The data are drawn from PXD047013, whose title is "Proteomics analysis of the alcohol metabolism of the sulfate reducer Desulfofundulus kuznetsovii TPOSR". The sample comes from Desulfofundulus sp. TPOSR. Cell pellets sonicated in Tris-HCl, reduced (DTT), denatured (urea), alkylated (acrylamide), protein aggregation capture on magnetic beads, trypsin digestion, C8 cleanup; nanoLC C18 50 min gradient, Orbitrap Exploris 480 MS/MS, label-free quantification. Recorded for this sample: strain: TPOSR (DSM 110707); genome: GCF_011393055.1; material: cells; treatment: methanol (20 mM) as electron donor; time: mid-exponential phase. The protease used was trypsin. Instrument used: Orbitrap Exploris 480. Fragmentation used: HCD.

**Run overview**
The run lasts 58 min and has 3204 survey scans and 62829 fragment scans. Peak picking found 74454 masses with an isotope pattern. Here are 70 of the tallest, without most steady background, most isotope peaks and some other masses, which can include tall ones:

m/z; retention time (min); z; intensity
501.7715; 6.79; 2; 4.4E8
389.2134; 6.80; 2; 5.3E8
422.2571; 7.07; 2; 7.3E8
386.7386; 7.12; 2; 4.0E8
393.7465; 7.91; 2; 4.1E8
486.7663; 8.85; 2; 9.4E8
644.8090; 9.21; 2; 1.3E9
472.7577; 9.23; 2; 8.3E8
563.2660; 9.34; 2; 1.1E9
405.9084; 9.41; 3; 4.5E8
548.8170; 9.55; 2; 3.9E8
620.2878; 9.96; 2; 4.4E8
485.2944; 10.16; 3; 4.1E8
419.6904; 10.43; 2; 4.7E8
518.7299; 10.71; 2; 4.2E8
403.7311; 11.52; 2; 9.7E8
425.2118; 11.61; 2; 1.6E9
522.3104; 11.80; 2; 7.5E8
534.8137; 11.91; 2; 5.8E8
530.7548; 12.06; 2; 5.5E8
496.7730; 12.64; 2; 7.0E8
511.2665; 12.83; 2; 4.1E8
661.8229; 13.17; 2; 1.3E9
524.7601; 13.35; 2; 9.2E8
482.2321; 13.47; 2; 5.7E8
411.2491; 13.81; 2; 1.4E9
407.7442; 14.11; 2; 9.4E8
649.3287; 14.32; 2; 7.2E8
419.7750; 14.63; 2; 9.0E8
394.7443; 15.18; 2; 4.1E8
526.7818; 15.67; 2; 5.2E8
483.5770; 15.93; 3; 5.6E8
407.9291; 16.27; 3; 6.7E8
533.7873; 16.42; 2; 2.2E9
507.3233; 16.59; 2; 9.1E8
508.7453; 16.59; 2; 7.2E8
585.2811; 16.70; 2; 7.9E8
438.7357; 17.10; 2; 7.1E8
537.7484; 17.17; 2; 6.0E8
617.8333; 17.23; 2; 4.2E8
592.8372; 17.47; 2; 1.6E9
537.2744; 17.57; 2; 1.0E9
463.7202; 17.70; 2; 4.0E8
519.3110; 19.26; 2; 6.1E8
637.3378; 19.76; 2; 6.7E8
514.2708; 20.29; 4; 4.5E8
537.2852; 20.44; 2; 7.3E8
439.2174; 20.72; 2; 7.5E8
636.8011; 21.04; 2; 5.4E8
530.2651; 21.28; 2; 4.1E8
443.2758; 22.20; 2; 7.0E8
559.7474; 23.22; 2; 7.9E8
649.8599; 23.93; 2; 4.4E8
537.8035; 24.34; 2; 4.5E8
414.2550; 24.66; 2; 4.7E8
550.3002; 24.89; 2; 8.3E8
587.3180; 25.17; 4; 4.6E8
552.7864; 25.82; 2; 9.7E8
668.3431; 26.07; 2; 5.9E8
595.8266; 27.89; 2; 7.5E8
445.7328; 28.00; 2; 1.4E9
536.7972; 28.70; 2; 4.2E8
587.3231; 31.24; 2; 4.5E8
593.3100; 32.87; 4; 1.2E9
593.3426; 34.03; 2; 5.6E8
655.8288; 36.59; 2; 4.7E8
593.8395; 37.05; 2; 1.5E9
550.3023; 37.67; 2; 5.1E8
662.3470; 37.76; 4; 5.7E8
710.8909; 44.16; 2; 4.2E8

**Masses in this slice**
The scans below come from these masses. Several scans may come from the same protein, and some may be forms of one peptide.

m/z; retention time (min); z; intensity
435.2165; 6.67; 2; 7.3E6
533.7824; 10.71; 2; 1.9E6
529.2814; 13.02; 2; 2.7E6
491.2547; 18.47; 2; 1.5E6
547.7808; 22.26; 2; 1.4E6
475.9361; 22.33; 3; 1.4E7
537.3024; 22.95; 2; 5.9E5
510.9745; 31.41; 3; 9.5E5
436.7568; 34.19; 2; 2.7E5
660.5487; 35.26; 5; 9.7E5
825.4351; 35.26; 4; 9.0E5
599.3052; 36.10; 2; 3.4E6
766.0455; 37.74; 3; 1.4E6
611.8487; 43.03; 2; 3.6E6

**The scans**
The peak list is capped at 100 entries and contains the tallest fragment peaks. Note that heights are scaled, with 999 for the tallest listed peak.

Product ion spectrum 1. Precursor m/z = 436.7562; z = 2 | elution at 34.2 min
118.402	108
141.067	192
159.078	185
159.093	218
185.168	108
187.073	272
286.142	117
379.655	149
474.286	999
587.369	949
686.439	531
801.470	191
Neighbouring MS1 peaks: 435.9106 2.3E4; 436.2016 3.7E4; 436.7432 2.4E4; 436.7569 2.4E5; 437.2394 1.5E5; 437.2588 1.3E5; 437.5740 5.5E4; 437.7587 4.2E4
Call: ADVIWRL, probability 0.99
Source protein: DNA polymerase I (polA, A0A1M6FAG6, Desulfofundulus thermosubterraneus)
Fragment annotation: a(2) (159.08) | imm(W) (159.09) | b(2) (187.07) | b(3) (286.14) | y(3) (474.29) | y(4) (587.37) | y(5) (686.44) | y(6) (801.47)

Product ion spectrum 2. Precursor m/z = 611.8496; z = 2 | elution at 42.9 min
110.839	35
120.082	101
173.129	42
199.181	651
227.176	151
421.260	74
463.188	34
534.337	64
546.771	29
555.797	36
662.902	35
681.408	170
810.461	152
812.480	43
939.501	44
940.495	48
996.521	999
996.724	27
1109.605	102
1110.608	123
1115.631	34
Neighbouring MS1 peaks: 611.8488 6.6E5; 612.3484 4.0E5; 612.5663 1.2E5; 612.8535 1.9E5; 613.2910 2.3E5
Call: IIGEEFIRVF, probability 0.99
Source protein: GMP synthase [glutamine-hydrolyzing] (guaA, A0A1M6IVY8, Desulfofundulus thermosubterraneus)
Fragment annotation: imm(F) (120.08) | a(2) (199.18) | b(2) (227.18) | y(3) (421.26) | internal GEEF (463.19) | y(4) (534.34) | y(5) (681.41) | y(6) (810.46) | y(7) (939.50) | y(8) (996.52) | y(9) (1109.61) | y(9) isotope (1110.61)

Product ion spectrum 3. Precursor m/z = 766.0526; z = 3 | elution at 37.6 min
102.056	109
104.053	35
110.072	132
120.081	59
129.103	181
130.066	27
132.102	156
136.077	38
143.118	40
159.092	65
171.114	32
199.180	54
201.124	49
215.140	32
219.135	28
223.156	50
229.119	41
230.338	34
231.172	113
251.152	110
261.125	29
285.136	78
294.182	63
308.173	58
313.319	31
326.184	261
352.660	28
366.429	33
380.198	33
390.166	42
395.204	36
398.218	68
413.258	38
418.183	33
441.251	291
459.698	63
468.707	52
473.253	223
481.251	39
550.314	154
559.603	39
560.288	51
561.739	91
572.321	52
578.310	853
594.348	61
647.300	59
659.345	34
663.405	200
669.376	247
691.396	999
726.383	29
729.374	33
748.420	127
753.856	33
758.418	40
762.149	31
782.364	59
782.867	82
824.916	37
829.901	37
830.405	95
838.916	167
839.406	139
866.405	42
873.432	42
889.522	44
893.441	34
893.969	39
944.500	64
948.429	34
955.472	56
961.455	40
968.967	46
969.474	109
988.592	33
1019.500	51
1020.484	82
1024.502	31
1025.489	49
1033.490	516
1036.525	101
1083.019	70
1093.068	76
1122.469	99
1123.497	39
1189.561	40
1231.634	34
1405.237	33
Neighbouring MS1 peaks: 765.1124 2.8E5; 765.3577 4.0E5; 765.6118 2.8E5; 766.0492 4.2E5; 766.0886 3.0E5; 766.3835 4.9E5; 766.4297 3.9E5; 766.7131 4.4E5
Call: AVHSHDGMTADWVRLPYEVL, probability 0.90
Source protein: GMP synthase [glutamine-hydrolyzing] (guaA, A0A1M6IVY8, Desulfofundulus thermosubterraneus)
Fragment annotation: imm(E) (102.06) | imm(M) (104.05) | imm(H) (110.07) | y(1) (132.10) | imm(Y) (136.08) | a(2) (143.12) | imm(W) (159.09) | b(2) (171.11) | y(2) (231.17) | b(3) (308.17) | b(7)^2 (352.66) | internal PYE (390.17) | b(4) (395.20) | b(8)^2 (418.18) | b(9)-H2O^2 (459.70) | b(9)^2 (468.71) | b(11)^2 (561.74) | b(6) (647.30) | b(14)^2 (782.36) | b(14)^2 isotope (782.87) | b(15)-H2O^2 (829.90) | b(15)-NH3^2 (830.41) | b(15)^2 (838.92) | y(7) (889.52) | b(17)^2 (968.97) | y(8) (988.59) | b(18)^2 (1033.49) | b(19)^2 (1083.02) | b(11) (1122.47)

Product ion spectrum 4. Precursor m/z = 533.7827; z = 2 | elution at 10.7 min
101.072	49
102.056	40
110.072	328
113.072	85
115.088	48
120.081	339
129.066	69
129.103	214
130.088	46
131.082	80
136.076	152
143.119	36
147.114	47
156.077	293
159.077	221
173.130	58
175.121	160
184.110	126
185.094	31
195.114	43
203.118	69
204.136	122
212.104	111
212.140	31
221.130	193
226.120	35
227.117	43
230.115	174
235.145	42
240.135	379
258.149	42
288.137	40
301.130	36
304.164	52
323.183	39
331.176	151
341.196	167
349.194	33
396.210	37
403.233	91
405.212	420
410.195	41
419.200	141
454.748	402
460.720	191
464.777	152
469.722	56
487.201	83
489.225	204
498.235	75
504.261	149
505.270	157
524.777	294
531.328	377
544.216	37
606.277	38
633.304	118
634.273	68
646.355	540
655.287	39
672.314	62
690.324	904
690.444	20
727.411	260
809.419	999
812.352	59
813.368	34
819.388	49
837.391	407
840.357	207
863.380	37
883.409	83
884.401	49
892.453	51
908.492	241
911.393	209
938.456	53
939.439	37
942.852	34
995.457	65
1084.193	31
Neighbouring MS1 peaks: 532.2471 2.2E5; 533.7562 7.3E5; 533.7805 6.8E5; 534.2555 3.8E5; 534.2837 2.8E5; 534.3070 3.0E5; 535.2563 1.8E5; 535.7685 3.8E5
Call: GTVYDKVER, probability 0.99
Source protein: Glycine--tRNA ligase beta subunit (glyS, A0A1M6A5V4, Desulfofundulus thermosubterraneus)
Fragment annotation: imm(E) (102.06) | a(2) (131.08) | imm(Y) (136.08) | b(2) (159.08) | y(1) (175.12) | b(3)-H2O (240.14) | b(3) (258.15) | y(2) (304.16) | y(6)-H2O^2 (396.21) | y(3) (403.23) | y(6)^2 (405.21) | y(7)^2 (454.75) | y(8)^2 (505.27) | prec-H2O^2 (524.78) | y(4) (531.33) | y(5) (646.36) | y(6) (809.42) | b(8) (892.45) | y(7) (908.49)

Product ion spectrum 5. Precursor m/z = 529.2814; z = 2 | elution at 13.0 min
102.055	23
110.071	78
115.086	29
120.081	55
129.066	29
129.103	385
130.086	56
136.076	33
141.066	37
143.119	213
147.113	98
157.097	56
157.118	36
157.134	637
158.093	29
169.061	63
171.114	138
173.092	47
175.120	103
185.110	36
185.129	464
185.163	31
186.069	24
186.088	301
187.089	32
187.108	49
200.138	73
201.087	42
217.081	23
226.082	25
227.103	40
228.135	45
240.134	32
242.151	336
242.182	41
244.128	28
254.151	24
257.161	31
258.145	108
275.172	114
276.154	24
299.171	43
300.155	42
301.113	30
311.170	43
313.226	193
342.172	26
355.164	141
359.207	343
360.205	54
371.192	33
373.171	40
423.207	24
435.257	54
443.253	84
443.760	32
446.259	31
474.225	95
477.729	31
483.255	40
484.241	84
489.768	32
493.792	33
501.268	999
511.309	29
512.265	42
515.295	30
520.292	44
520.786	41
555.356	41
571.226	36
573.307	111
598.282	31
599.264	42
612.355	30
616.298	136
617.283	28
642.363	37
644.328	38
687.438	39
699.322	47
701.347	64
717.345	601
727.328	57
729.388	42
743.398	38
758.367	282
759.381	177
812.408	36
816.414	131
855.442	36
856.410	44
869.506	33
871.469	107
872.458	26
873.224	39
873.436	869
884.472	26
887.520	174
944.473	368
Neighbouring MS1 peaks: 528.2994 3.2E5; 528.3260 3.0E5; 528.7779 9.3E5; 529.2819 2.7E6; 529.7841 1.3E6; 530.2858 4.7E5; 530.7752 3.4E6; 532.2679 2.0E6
Call: LAGVTDPEQK, probability 0.99
Source protein: GMP synthase [glutamine-hydrolyzing] (guaA, A0A1M6IVY8, Desulfofundulus thermosubterraneus)
Fragment annotation: imm(E) (102.06) | internal AG (129.07) | y(1)-H2O (129.10) | y(1)-NH3 (130.09) | y(1) (147.11) | internal GV (157.10) | a(2) (157.13) | b(2) (185.13) | internal TD (217.08) | internal PE (227.10) | internal AGV (228.14) | b(3) (242.15) | y(2)-H2O (257.16) | y(2)-NH3 (258.15) | y(2) (275.17) | internal PEQ (355.16) | internal GVTD (373.17) | y(4)-H2O (483.26) | y(4)-NH3 (484.24) | y(4) (501.27) | y(5)-H2O (598.28) | y(5) (616.30) | y(6) (717.35) | y(7) (816.41) | y(8)-NH3 (856.41) | y(8) (873.44) | y(9) (944.47)

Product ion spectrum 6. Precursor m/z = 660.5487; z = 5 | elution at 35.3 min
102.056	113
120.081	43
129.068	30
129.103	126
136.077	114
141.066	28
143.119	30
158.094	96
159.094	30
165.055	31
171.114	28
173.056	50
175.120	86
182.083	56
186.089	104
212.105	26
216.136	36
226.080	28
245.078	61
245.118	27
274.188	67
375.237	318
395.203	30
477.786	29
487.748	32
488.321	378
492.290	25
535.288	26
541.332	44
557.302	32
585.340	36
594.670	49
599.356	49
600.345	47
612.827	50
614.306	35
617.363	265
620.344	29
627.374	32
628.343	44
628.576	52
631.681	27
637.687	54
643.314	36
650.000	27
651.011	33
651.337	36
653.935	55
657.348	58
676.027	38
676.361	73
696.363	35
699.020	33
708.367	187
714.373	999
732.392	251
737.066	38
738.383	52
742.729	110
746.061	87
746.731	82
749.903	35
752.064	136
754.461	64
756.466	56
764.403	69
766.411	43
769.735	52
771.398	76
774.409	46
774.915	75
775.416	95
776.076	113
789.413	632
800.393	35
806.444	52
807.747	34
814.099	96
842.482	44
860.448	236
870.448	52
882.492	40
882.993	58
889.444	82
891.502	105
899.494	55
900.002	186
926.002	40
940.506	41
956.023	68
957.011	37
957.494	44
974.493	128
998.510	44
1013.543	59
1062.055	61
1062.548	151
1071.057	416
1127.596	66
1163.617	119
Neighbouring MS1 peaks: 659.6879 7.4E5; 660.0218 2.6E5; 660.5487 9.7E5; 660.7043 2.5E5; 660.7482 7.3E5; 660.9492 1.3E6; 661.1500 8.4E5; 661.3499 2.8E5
Call: QLDRLKWETAKELGLEDDLANAGDELTVR, probability 0.99
Source protein: Small, acid-soluble spore protein, alpha/beta type (SAMN02745219_00134, A0A1M6AFW3, Desulfofundulus thermosubterraneus)
Fragment annotation: imm(E) (102.06) | internal AG (129.07) | internal LG-CO (143.12) | y(1)-NH3 (158.09) | imm(W) (159.09) | internal LG (171.11) | internal GD (173.06) | y(1) (175.12) | internal AN (186.09) | internal ED (245.08) | y(2) (274.19) | y(3) (375.24) | y(9)^2 (487.75) | y(4) (488.32) | b(15)^3 (594.67) | y(5)-H2O (599.36) | b(10)-NH3^2 (612.83) | y(5) (617.36) | b(16)^3 (637.69) | b(17)^3 (676.03) | b(17)^3 isotope (676.36) | b(18)^3 (714.37) | y(6) (732.39) | b(12)^2 (749.90) | b(19)^3 (752.06) | b(6) (754.46) | y(7)-H2O (771.40) | y(7) (789.41) | b(13)^2 (806.44) | y(8) (860.45) | b(15)-H2O^2 (882.49) | b(15)-NH3^2 (882.99) | b(15)^2 (891.50) | b(16)^2 (956.02) | y(9) (974.49) | b(17)^2 (1013.54) | b(18)-H2O^2 (1062.06) | b(18)-H2O^2 isotope (1062.55) | b(18)^2 (1071.06) | b(19)^2 (1127.60)

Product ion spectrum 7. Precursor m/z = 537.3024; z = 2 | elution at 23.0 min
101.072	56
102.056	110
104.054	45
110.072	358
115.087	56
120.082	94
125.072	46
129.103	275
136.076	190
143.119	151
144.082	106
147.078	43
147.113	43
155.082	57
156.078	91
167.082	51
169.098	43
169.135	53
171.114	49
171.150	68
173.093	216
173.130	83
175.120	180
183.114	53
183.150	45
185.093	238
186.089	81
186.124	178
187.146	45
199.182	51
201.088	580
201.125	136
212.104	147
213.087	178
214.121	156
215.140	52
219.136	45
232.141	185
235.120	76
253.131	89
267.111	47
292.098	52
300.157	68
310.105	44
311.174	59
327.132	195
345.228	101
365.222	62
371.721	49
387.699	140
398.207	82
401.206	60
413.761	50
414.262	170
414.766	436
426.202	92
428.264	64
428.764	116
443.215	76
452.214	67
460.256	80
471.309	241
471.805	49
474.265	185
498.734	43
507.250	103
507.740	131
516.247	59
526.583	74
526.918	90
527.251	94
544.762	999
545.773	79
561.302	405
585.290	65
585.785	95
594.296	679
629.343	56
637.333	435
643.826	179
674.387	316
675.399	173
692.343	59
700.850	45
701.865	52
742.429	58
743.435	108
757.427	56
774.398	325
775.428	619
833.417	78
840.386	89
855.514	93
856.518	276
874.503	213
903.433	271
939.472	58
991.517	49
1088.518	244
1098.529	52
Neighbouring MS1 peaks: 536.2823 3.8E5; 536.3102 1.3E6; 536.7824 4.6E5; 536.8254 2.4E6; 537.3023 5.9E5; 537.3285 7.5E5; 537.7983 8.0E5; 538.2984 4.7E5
Call: unassigned

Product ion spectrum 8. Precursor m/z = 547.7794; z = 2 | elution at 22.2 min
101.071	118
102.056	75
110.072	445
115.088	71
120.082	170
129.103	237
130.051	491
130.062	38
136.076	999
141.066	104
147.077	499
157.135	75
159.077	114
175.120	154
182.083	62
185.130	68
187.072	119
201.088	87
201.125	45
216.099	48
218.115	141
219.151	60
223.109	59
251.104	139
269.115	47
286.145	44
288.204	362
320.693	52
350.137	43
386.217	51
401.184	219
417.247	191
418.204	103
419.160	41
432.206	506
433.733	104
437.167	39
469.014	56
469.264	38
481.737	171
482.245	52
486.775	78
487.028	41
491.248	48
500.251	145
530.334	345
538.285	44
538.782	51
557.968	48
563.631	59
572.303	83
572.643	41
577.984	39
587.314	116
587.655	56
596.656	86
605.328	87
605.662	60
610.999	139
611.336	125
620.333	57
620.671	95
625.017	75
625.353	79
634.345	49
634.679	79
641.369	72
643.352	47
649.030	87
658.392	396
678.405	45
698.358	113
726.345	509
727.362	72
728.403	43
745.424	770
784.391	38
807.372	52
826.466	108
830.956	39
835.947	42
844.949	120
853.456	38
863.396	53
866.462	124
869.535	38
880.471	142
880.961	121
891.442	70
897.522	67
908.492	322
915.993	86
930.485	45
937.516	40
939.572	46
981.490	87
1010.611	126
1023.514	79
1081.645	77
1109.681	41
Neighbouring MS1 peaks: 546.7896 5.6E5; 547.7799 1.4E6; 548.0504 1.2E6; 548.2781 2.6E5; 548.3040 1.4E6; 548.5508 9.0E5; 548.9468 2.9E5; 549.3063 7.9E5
Call: ADYSQIELR, probability 0.99
Source protein: DNA polymerase I (polA, A0A1M6FAG6, Desulfofundulus thermosubterraneus)
Fragment annotation: imm(Q) (101.07) | imm(E) (102.06) | imm(Y) (136.08) | a(2) (159.08) | y(1) (175.12) | b(2) (187.07) | y(2) (288.20) | y(5)-H2O^2 (320.69) | b(3) (350.14) | y(3) (417.25) | b(4)-H2O (419.16) | b(4) (437.17) | y(4) (530.33) | y(5)-NH3 (641.37) | y(5) (658.39) | y(6)-NH3 (728.40) | y(6) (745.42) | y(7) (908.49) | y(8) (1023.51)

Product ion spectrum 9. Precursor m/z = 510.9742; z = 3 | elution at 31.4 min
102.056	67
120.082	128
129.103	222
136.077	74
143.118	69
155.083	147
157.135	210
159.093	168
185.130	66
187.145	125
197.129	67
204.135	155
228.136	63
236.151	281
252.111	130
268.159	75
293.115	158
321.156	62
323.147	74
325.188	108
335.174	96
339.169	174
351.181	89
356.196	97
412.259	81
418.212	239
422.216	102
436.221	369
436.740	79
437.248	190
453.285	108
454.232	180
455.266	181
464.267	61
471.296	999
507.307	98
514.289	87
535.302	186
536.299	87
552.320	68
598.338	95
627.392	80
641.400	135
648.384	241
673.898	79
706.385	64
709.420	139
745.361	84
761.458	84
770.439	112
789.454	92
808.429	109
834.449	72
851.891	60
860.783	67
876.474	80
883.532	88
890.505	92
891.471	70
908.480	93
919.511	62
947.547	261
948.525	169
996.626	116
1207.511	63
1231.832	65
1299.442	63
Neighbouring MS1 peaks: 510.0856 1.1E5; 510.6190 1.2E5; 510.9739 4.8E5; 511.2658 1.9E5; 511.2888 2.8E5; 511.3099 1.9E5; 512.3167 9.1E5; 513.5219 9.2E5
Call: LAGGHVLLEGIPGLGK, probability 0.99
Source protein: MoxR-like ATPase (SAMN02745219_00196, A0A1M6ALU6, Desulfofundulus thermosubterraneus)
Fragment annotation: imm(E) (102.06) | y(1)-H2O (129.10) | a(2) (157.14) | b(2) (185.13) | y(2) (204.14) | internal GLG (228.14) | y(5)^2 (236.15) | internal GGH (252.11) | b(6)^2 (268.16) | internal AGGH (323.15) | internal GIPG (325.19) | internal GGHV (351.18) | y(5) (471.30) | a(6) (507.31) | b(6) (535.30) | y(7) (641.40) | b(7) (648.38) | y(14)^2 (673.90) | y(15)^2 (709.42) | b(8) (761.46) | y(8) (770.44) | y(9) (883.53) | b(9) (890.51) | b(10) (947.55) | y(10) (996.63)

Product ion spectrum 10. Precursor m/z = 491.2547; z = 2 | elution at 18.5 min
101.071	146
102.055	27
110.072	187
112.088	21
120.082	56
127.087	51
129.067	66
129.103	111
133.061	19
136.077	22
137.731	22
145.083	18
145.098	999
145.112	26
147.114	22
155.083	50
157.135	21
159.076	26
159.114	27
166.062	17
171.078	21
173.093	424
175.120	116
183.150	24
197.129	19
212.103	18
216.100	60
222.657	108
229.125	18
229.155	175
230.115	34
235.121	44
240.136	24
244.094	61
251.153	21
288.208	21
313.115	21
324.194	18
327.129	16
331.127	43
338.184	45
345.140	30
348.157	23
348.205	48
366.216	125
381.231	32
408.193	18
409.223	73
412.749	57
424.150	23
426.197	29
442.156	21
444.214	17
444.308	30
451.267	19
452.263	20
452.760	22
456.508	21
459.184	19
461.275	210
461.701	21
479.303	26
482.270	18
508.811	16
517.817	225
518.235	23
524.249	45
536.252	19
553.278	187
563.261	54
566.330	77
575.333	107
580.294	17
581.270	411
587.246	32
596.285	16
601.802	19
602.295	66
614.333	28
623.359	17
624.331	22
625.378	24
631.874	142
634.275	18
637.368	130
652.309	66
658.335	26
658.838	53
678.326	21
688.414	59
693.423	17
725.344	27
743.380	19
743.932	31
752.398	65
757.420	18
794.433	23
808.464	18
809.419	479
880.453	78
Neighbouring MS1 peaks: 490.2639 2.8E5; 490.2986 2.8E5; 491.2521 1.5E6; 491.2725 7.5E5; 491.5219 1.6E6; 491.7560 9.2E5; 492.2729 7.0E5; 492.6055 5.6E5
Call: TAGDASLHPL, probability 0.99
Source protein: 1,4-alpha-glucan branching enzyme (SAMN02745219_00624, A0A1M6CBA7, Desulfofundulus thermosubterraneus)
Fragment annotation: internal AG-CO (101.07) | imm(H) (110.07) | internal AG (129.07) | a(2) (145.10) | b(2)-H2O (155.08) | internal AS (159.08) | b(2) (173.09) | b(3)-H2O (212.10) | y(2) (229.16) | b(3) (230.12) | internal HP (235.12) | internal AGD (244.09) | internal LH (251.15) | b(4)-H2O (327.13) | internal GDAS (331.13) | internal SLH (338.18) | b(4) (345.14) | y(3)-H2O (348.21) | y(3) (366.22) | internal ASLH (409.22) | y(4) (479.30) | y(5) (566.33) | y(6) (637.37) | y(7) (752.40) | y(8) (809.42) | y(9) (880.45)

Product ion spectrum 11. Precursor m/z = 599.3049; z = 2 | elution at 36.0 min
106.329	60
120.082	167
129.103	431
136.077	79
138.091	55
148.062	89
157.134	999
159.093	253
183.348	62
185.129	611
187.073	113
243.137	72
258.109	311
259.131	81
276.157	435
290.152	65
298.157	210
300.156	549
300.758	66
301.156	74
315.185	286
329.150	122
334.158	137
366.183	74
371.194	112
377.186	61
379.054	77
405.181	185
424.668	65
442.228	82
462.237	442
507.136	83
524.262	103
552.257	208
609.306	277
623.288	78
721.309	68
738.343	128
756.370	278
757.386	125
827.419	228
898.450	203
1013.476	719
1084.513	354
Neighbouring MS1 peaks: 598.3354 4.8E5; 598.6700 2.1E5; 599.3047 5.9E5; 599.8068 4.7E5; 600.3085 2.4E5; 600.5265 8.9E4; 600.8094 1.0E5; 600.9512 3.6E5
Call: LADAAFFWKE, probability 0.99
Source protein: Glycine--tRNA ligase beta subunit (glyS, A0A1M6A5V4, Desulfofundulus thermosubterraneus)
Fragment annotation: imm(F) (120.08) | y(1) (148.06) | a(2) (157.13) | imm(W) (159.09) | b(2) (185.13) | internal AD (187.07) | internal ADA (258.11) | y(2)-NH3 (259.13) | y(2) (276.16) | internal AAF (290.15) | b(3) (300.16) | internal WK (315.19) | internal FW (334.16) | internal AFF (366.18) | b(4) (371.19) | internal DAAF (405.18) | b(5) (442.23) | y(3) (462.24) | y(4) (609.31) | y(5) (756.37) | y(6) (827.42) | y(7) (898.45) | y(8) (1013.48) | y(9) (1084.51)

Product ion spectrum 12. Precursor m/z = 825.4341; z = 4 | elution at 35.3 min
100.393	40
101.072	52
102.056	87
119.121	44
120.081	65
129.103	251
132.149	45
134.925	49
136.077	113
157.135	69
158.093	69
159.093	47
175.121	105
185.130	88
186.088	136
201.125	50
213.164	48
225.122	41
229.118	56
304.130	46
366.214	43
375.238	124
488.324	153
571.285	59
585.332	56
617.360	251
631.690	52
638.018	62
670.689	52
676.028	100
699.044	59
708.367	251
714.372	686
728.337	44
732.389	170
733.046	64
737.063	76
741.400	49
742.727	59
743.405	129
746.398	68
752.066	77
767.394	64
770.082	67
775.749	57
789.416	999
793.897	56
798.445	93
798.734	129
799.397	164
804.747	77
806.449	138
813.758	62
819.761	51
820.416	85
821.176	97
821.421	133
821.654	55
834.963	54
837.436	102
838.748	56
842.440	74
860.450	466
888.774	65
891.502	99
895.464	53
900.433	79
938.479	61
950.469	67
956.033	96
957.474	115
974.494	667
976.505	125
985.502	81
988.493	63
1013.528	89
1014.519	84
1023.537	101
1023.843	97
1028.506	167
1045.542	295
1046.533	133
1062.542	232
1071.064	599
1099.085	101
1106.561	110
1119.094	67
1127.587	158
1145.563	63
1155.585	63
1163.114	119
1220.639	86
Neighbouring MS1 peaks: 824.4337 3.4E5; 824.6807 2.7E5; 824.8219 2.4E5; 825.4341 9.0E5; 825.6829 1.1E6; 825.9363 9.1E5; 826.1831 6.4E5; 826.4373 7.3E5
Same neutral mass as scan 6, at another charge and at about the same time. Shared peaks include that scan's y(1), y(3), y(4), y(5), y(6), y(7), y(8) and y(9).
Call: QLDRLKWETAKELGLEDDLANAGDELTVR, probability 0.99
Source protein: Small, acid-soluble spore protein, alpha/beta type (SAMN02745219_00134, A0A1M6AFW3, Desulfofundulus thermosubterraneus)
Fragment annotation: a(1) (101.07) | imm(E) (102.06) | internal LA-CO (157.14) | y(1)-NH3 (158.09) | imm(W) (159.09) | y(1) (175.12) | internal LA (185.13) | internal AN (186.09) | internal TV (201.13) | b(2)-NH3 (225.12) | internal LD (229.12) | y(3) (375.24) | y(4) (488.32) | y(5) (617.36) | b(17)^3 (676.03) | b(18)^3 (714.37) | y(6) (732.39) | b(12)-NH3^2 (741.40) | b(19)^3 (752.07) | b(20)^3 (775.75) | y(7) (789.42) | b(13)^2 (806.45) | b(21)^3 (813.76) | prec-NH3^4 (821.18) | prec-NH3^4 isotope (821.42) | b(14)^2 (834.96) | b(22)^3 (837.44) | y(8)-H2O (842.44) | y(8) (860.45) | b(15)^2 (891.50) | b(16)^2 (956.03) | y(9)-NH3 (957.47) | y(9) (974.49) | b(17)^2 (1013.53) | y(10)-NH3 (1028.51) | y(10) (1045.54) | b(18)-NH3^2 (1062.54) | b(18)^2 (1071.06) | y(21)-H2O^2 (1106.56) | b(19)-NH3^2 (1119.09) | b(19)^2 (1127.59) | b(20)^2 (1163.11)

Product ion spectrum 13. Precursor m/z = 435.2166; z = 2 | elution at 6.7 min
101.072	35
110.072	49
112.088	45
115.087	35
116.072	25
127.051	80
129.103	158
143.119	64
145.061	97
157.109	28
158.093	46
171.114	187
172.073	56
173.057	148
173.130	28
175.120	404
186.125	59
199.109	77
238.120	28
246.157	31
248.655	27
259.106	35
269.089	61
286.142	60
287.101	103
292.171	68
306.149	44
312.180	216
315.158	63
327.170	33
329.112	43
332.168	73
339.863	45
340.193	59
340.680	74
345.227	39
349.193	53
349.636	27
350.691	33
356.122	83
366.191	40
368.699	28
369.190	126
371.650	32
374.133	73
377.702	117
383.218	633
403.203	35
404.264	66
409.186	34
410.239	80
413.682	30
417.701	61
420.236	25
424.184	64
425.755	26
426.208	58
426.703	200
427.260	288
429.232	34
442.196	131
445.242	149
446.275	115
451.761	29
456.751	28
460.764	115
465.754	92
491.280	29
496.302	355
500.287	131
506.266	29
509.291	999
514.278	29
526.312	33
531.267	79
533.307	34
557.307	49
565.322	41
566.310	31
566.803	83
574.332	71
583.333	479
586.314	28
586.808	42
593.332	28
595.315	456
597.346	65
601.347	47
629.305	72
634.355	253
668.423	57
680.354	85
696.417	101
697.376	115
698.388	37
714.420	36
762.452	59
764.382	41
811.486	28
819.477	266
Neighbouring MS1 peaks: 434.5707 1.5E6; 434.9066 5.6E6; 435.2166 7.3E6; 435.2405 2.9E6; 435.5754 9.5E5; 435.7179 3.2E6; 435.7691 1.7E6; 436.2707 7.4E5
Call: DGNSLAHR, probability 0.99
Source protein: DNA polymerase I (polA, A0A1M6FAG6, Desulfofundulus thermosubterraneus)
Fragment annotation: imm(H) (110.07) | imm(R-NH3) (112.09) | a(2) (145.06) | y(1)-H2O (157.11) | y(1)-NH3 (158.09) | b(2) (173.06) | y(1) (175.12) | y(4)^2 (248.66) | a(3) (259.11) | b(3)-H2O (269.09) | b(3) (287.10) | y(5)^2 (292.17) | y(2) (312.18) | y(6)-NH3^2 (340.68) | y(6)^2 (349.19) | b(4)-H2O (356.12) | y(3)-NH3 (366.19) | y(7)-H2O^2 (368.70) | y(7)-NH3^2 (369.19) | b(4) (374.13) | y(7)^2 (377.70) | y(3) (383.22) | prec-H2O^2 (426.21) | prec-NH3^2 (426.70) | y(4) (496.30) | y(5)-H2O (565.32) | y(5)-NH3 (566.31) | y(5) (583.33) | y(6)-NH3 (680.35) | y(6) (697.38)

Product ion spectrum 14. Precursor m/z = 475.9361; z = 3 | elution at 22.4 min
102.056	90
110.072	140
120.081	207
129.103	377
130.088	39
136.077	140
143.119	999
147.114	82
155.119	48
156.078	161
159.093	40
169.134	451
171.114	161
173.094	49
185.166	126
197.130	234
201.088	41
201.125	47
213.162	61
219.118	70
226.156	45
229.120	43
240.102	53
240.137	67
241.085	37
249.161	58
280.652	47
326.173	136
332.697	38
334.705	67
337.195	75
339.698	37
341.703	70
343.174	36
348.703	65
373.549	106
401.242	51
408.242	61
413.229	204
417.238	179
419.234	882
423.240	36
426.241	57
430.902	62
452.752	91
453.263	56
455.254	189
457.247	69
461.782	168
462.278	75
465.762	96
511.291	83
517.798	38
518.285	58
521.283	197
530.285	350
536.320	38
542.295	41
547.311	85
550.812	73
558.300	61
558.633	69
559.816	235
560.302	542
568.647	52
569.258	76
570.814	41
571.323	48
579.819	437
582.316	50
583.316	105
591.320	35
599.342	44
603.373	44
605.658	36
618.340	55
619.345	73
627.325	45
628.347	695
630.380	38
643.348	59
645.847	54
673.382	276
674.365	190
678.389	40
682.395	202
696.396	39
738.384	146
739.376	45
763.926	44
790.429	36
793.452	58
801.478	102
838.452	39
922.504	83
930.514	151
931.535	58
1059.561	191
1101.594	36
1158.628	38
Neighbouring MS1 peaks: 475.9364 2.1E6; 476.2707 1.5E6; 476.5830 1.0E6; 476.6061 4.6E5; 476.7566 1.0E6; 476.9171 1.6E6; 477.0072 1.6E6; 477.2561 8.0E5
Call: unassigned

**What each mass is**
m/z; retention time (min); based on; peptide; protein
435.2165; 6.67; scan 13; DGNSLAHR; polA
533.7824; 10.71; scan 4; GTVYDKVER; glyS
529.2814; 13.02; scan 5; LAGVTDPEQK; guaA
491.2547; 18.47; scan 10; TAGDASLHPL; 1,4-alpha-glucan branching enzyme (A0A1M6CBA7)
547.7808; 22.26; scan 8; ADYSQIELR; polA
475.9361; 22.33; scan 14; not assigned; -
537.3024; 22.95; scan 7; not assigned; -
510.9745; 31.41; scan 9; LAGGHVLLEGIPGLGK; MoxR-like ATPase (A0A1M6ALU6)
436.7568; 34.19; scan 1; ADVIWRL; polA
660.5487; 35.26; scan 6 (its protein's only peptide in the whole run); QLDRLKWETAKELGLEDDLANAGDELTVR; Small, acid-soluble spore protein, alpha/beta type (A0A1M6AFW3) (rests on one peptide)
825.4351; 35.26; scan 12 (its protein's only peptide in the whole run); QLDRLKWETAKELGLEDDLANAGDELTVR; Small, acid-soluble spore protein, alpha/beta type (A0A1M6AFW3) (rests on one peptide)
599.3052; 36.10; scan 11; LADAAFFWKE; glyS
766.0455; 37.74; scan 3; AVHSHDGMTADWVRLPYEVL; guaA
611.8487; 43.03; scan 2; IIGEEFIRVF; guaA

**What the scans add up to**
- Scans 1, 8 and 13: 3 peptides of DNA polymerase I (polA, A0A1M6FAG6, Desulfofundulus thermosubterraneus). These scans cover residues 10-17, 461-467 and 662-670 of its 888 residues.
- Scans 2, 3 and 5: 3 peptides of GMP synthase [glutamine-hydrolyzing] (guaA, A0A1M6IVY8, Desulfofundulus thermosubterraneus). These scans cover residues 290-299, 302-311 and 463-482 of its 514 residues.
- Scans 4 and 11: 2 peptides of Glycine--tRNA ligase beta subunit (glyS, A0A1M6A5V4, Desulfofundulus thermosubterraneus). These scans cover residues 326-335 and 358-366 of its 701 residues.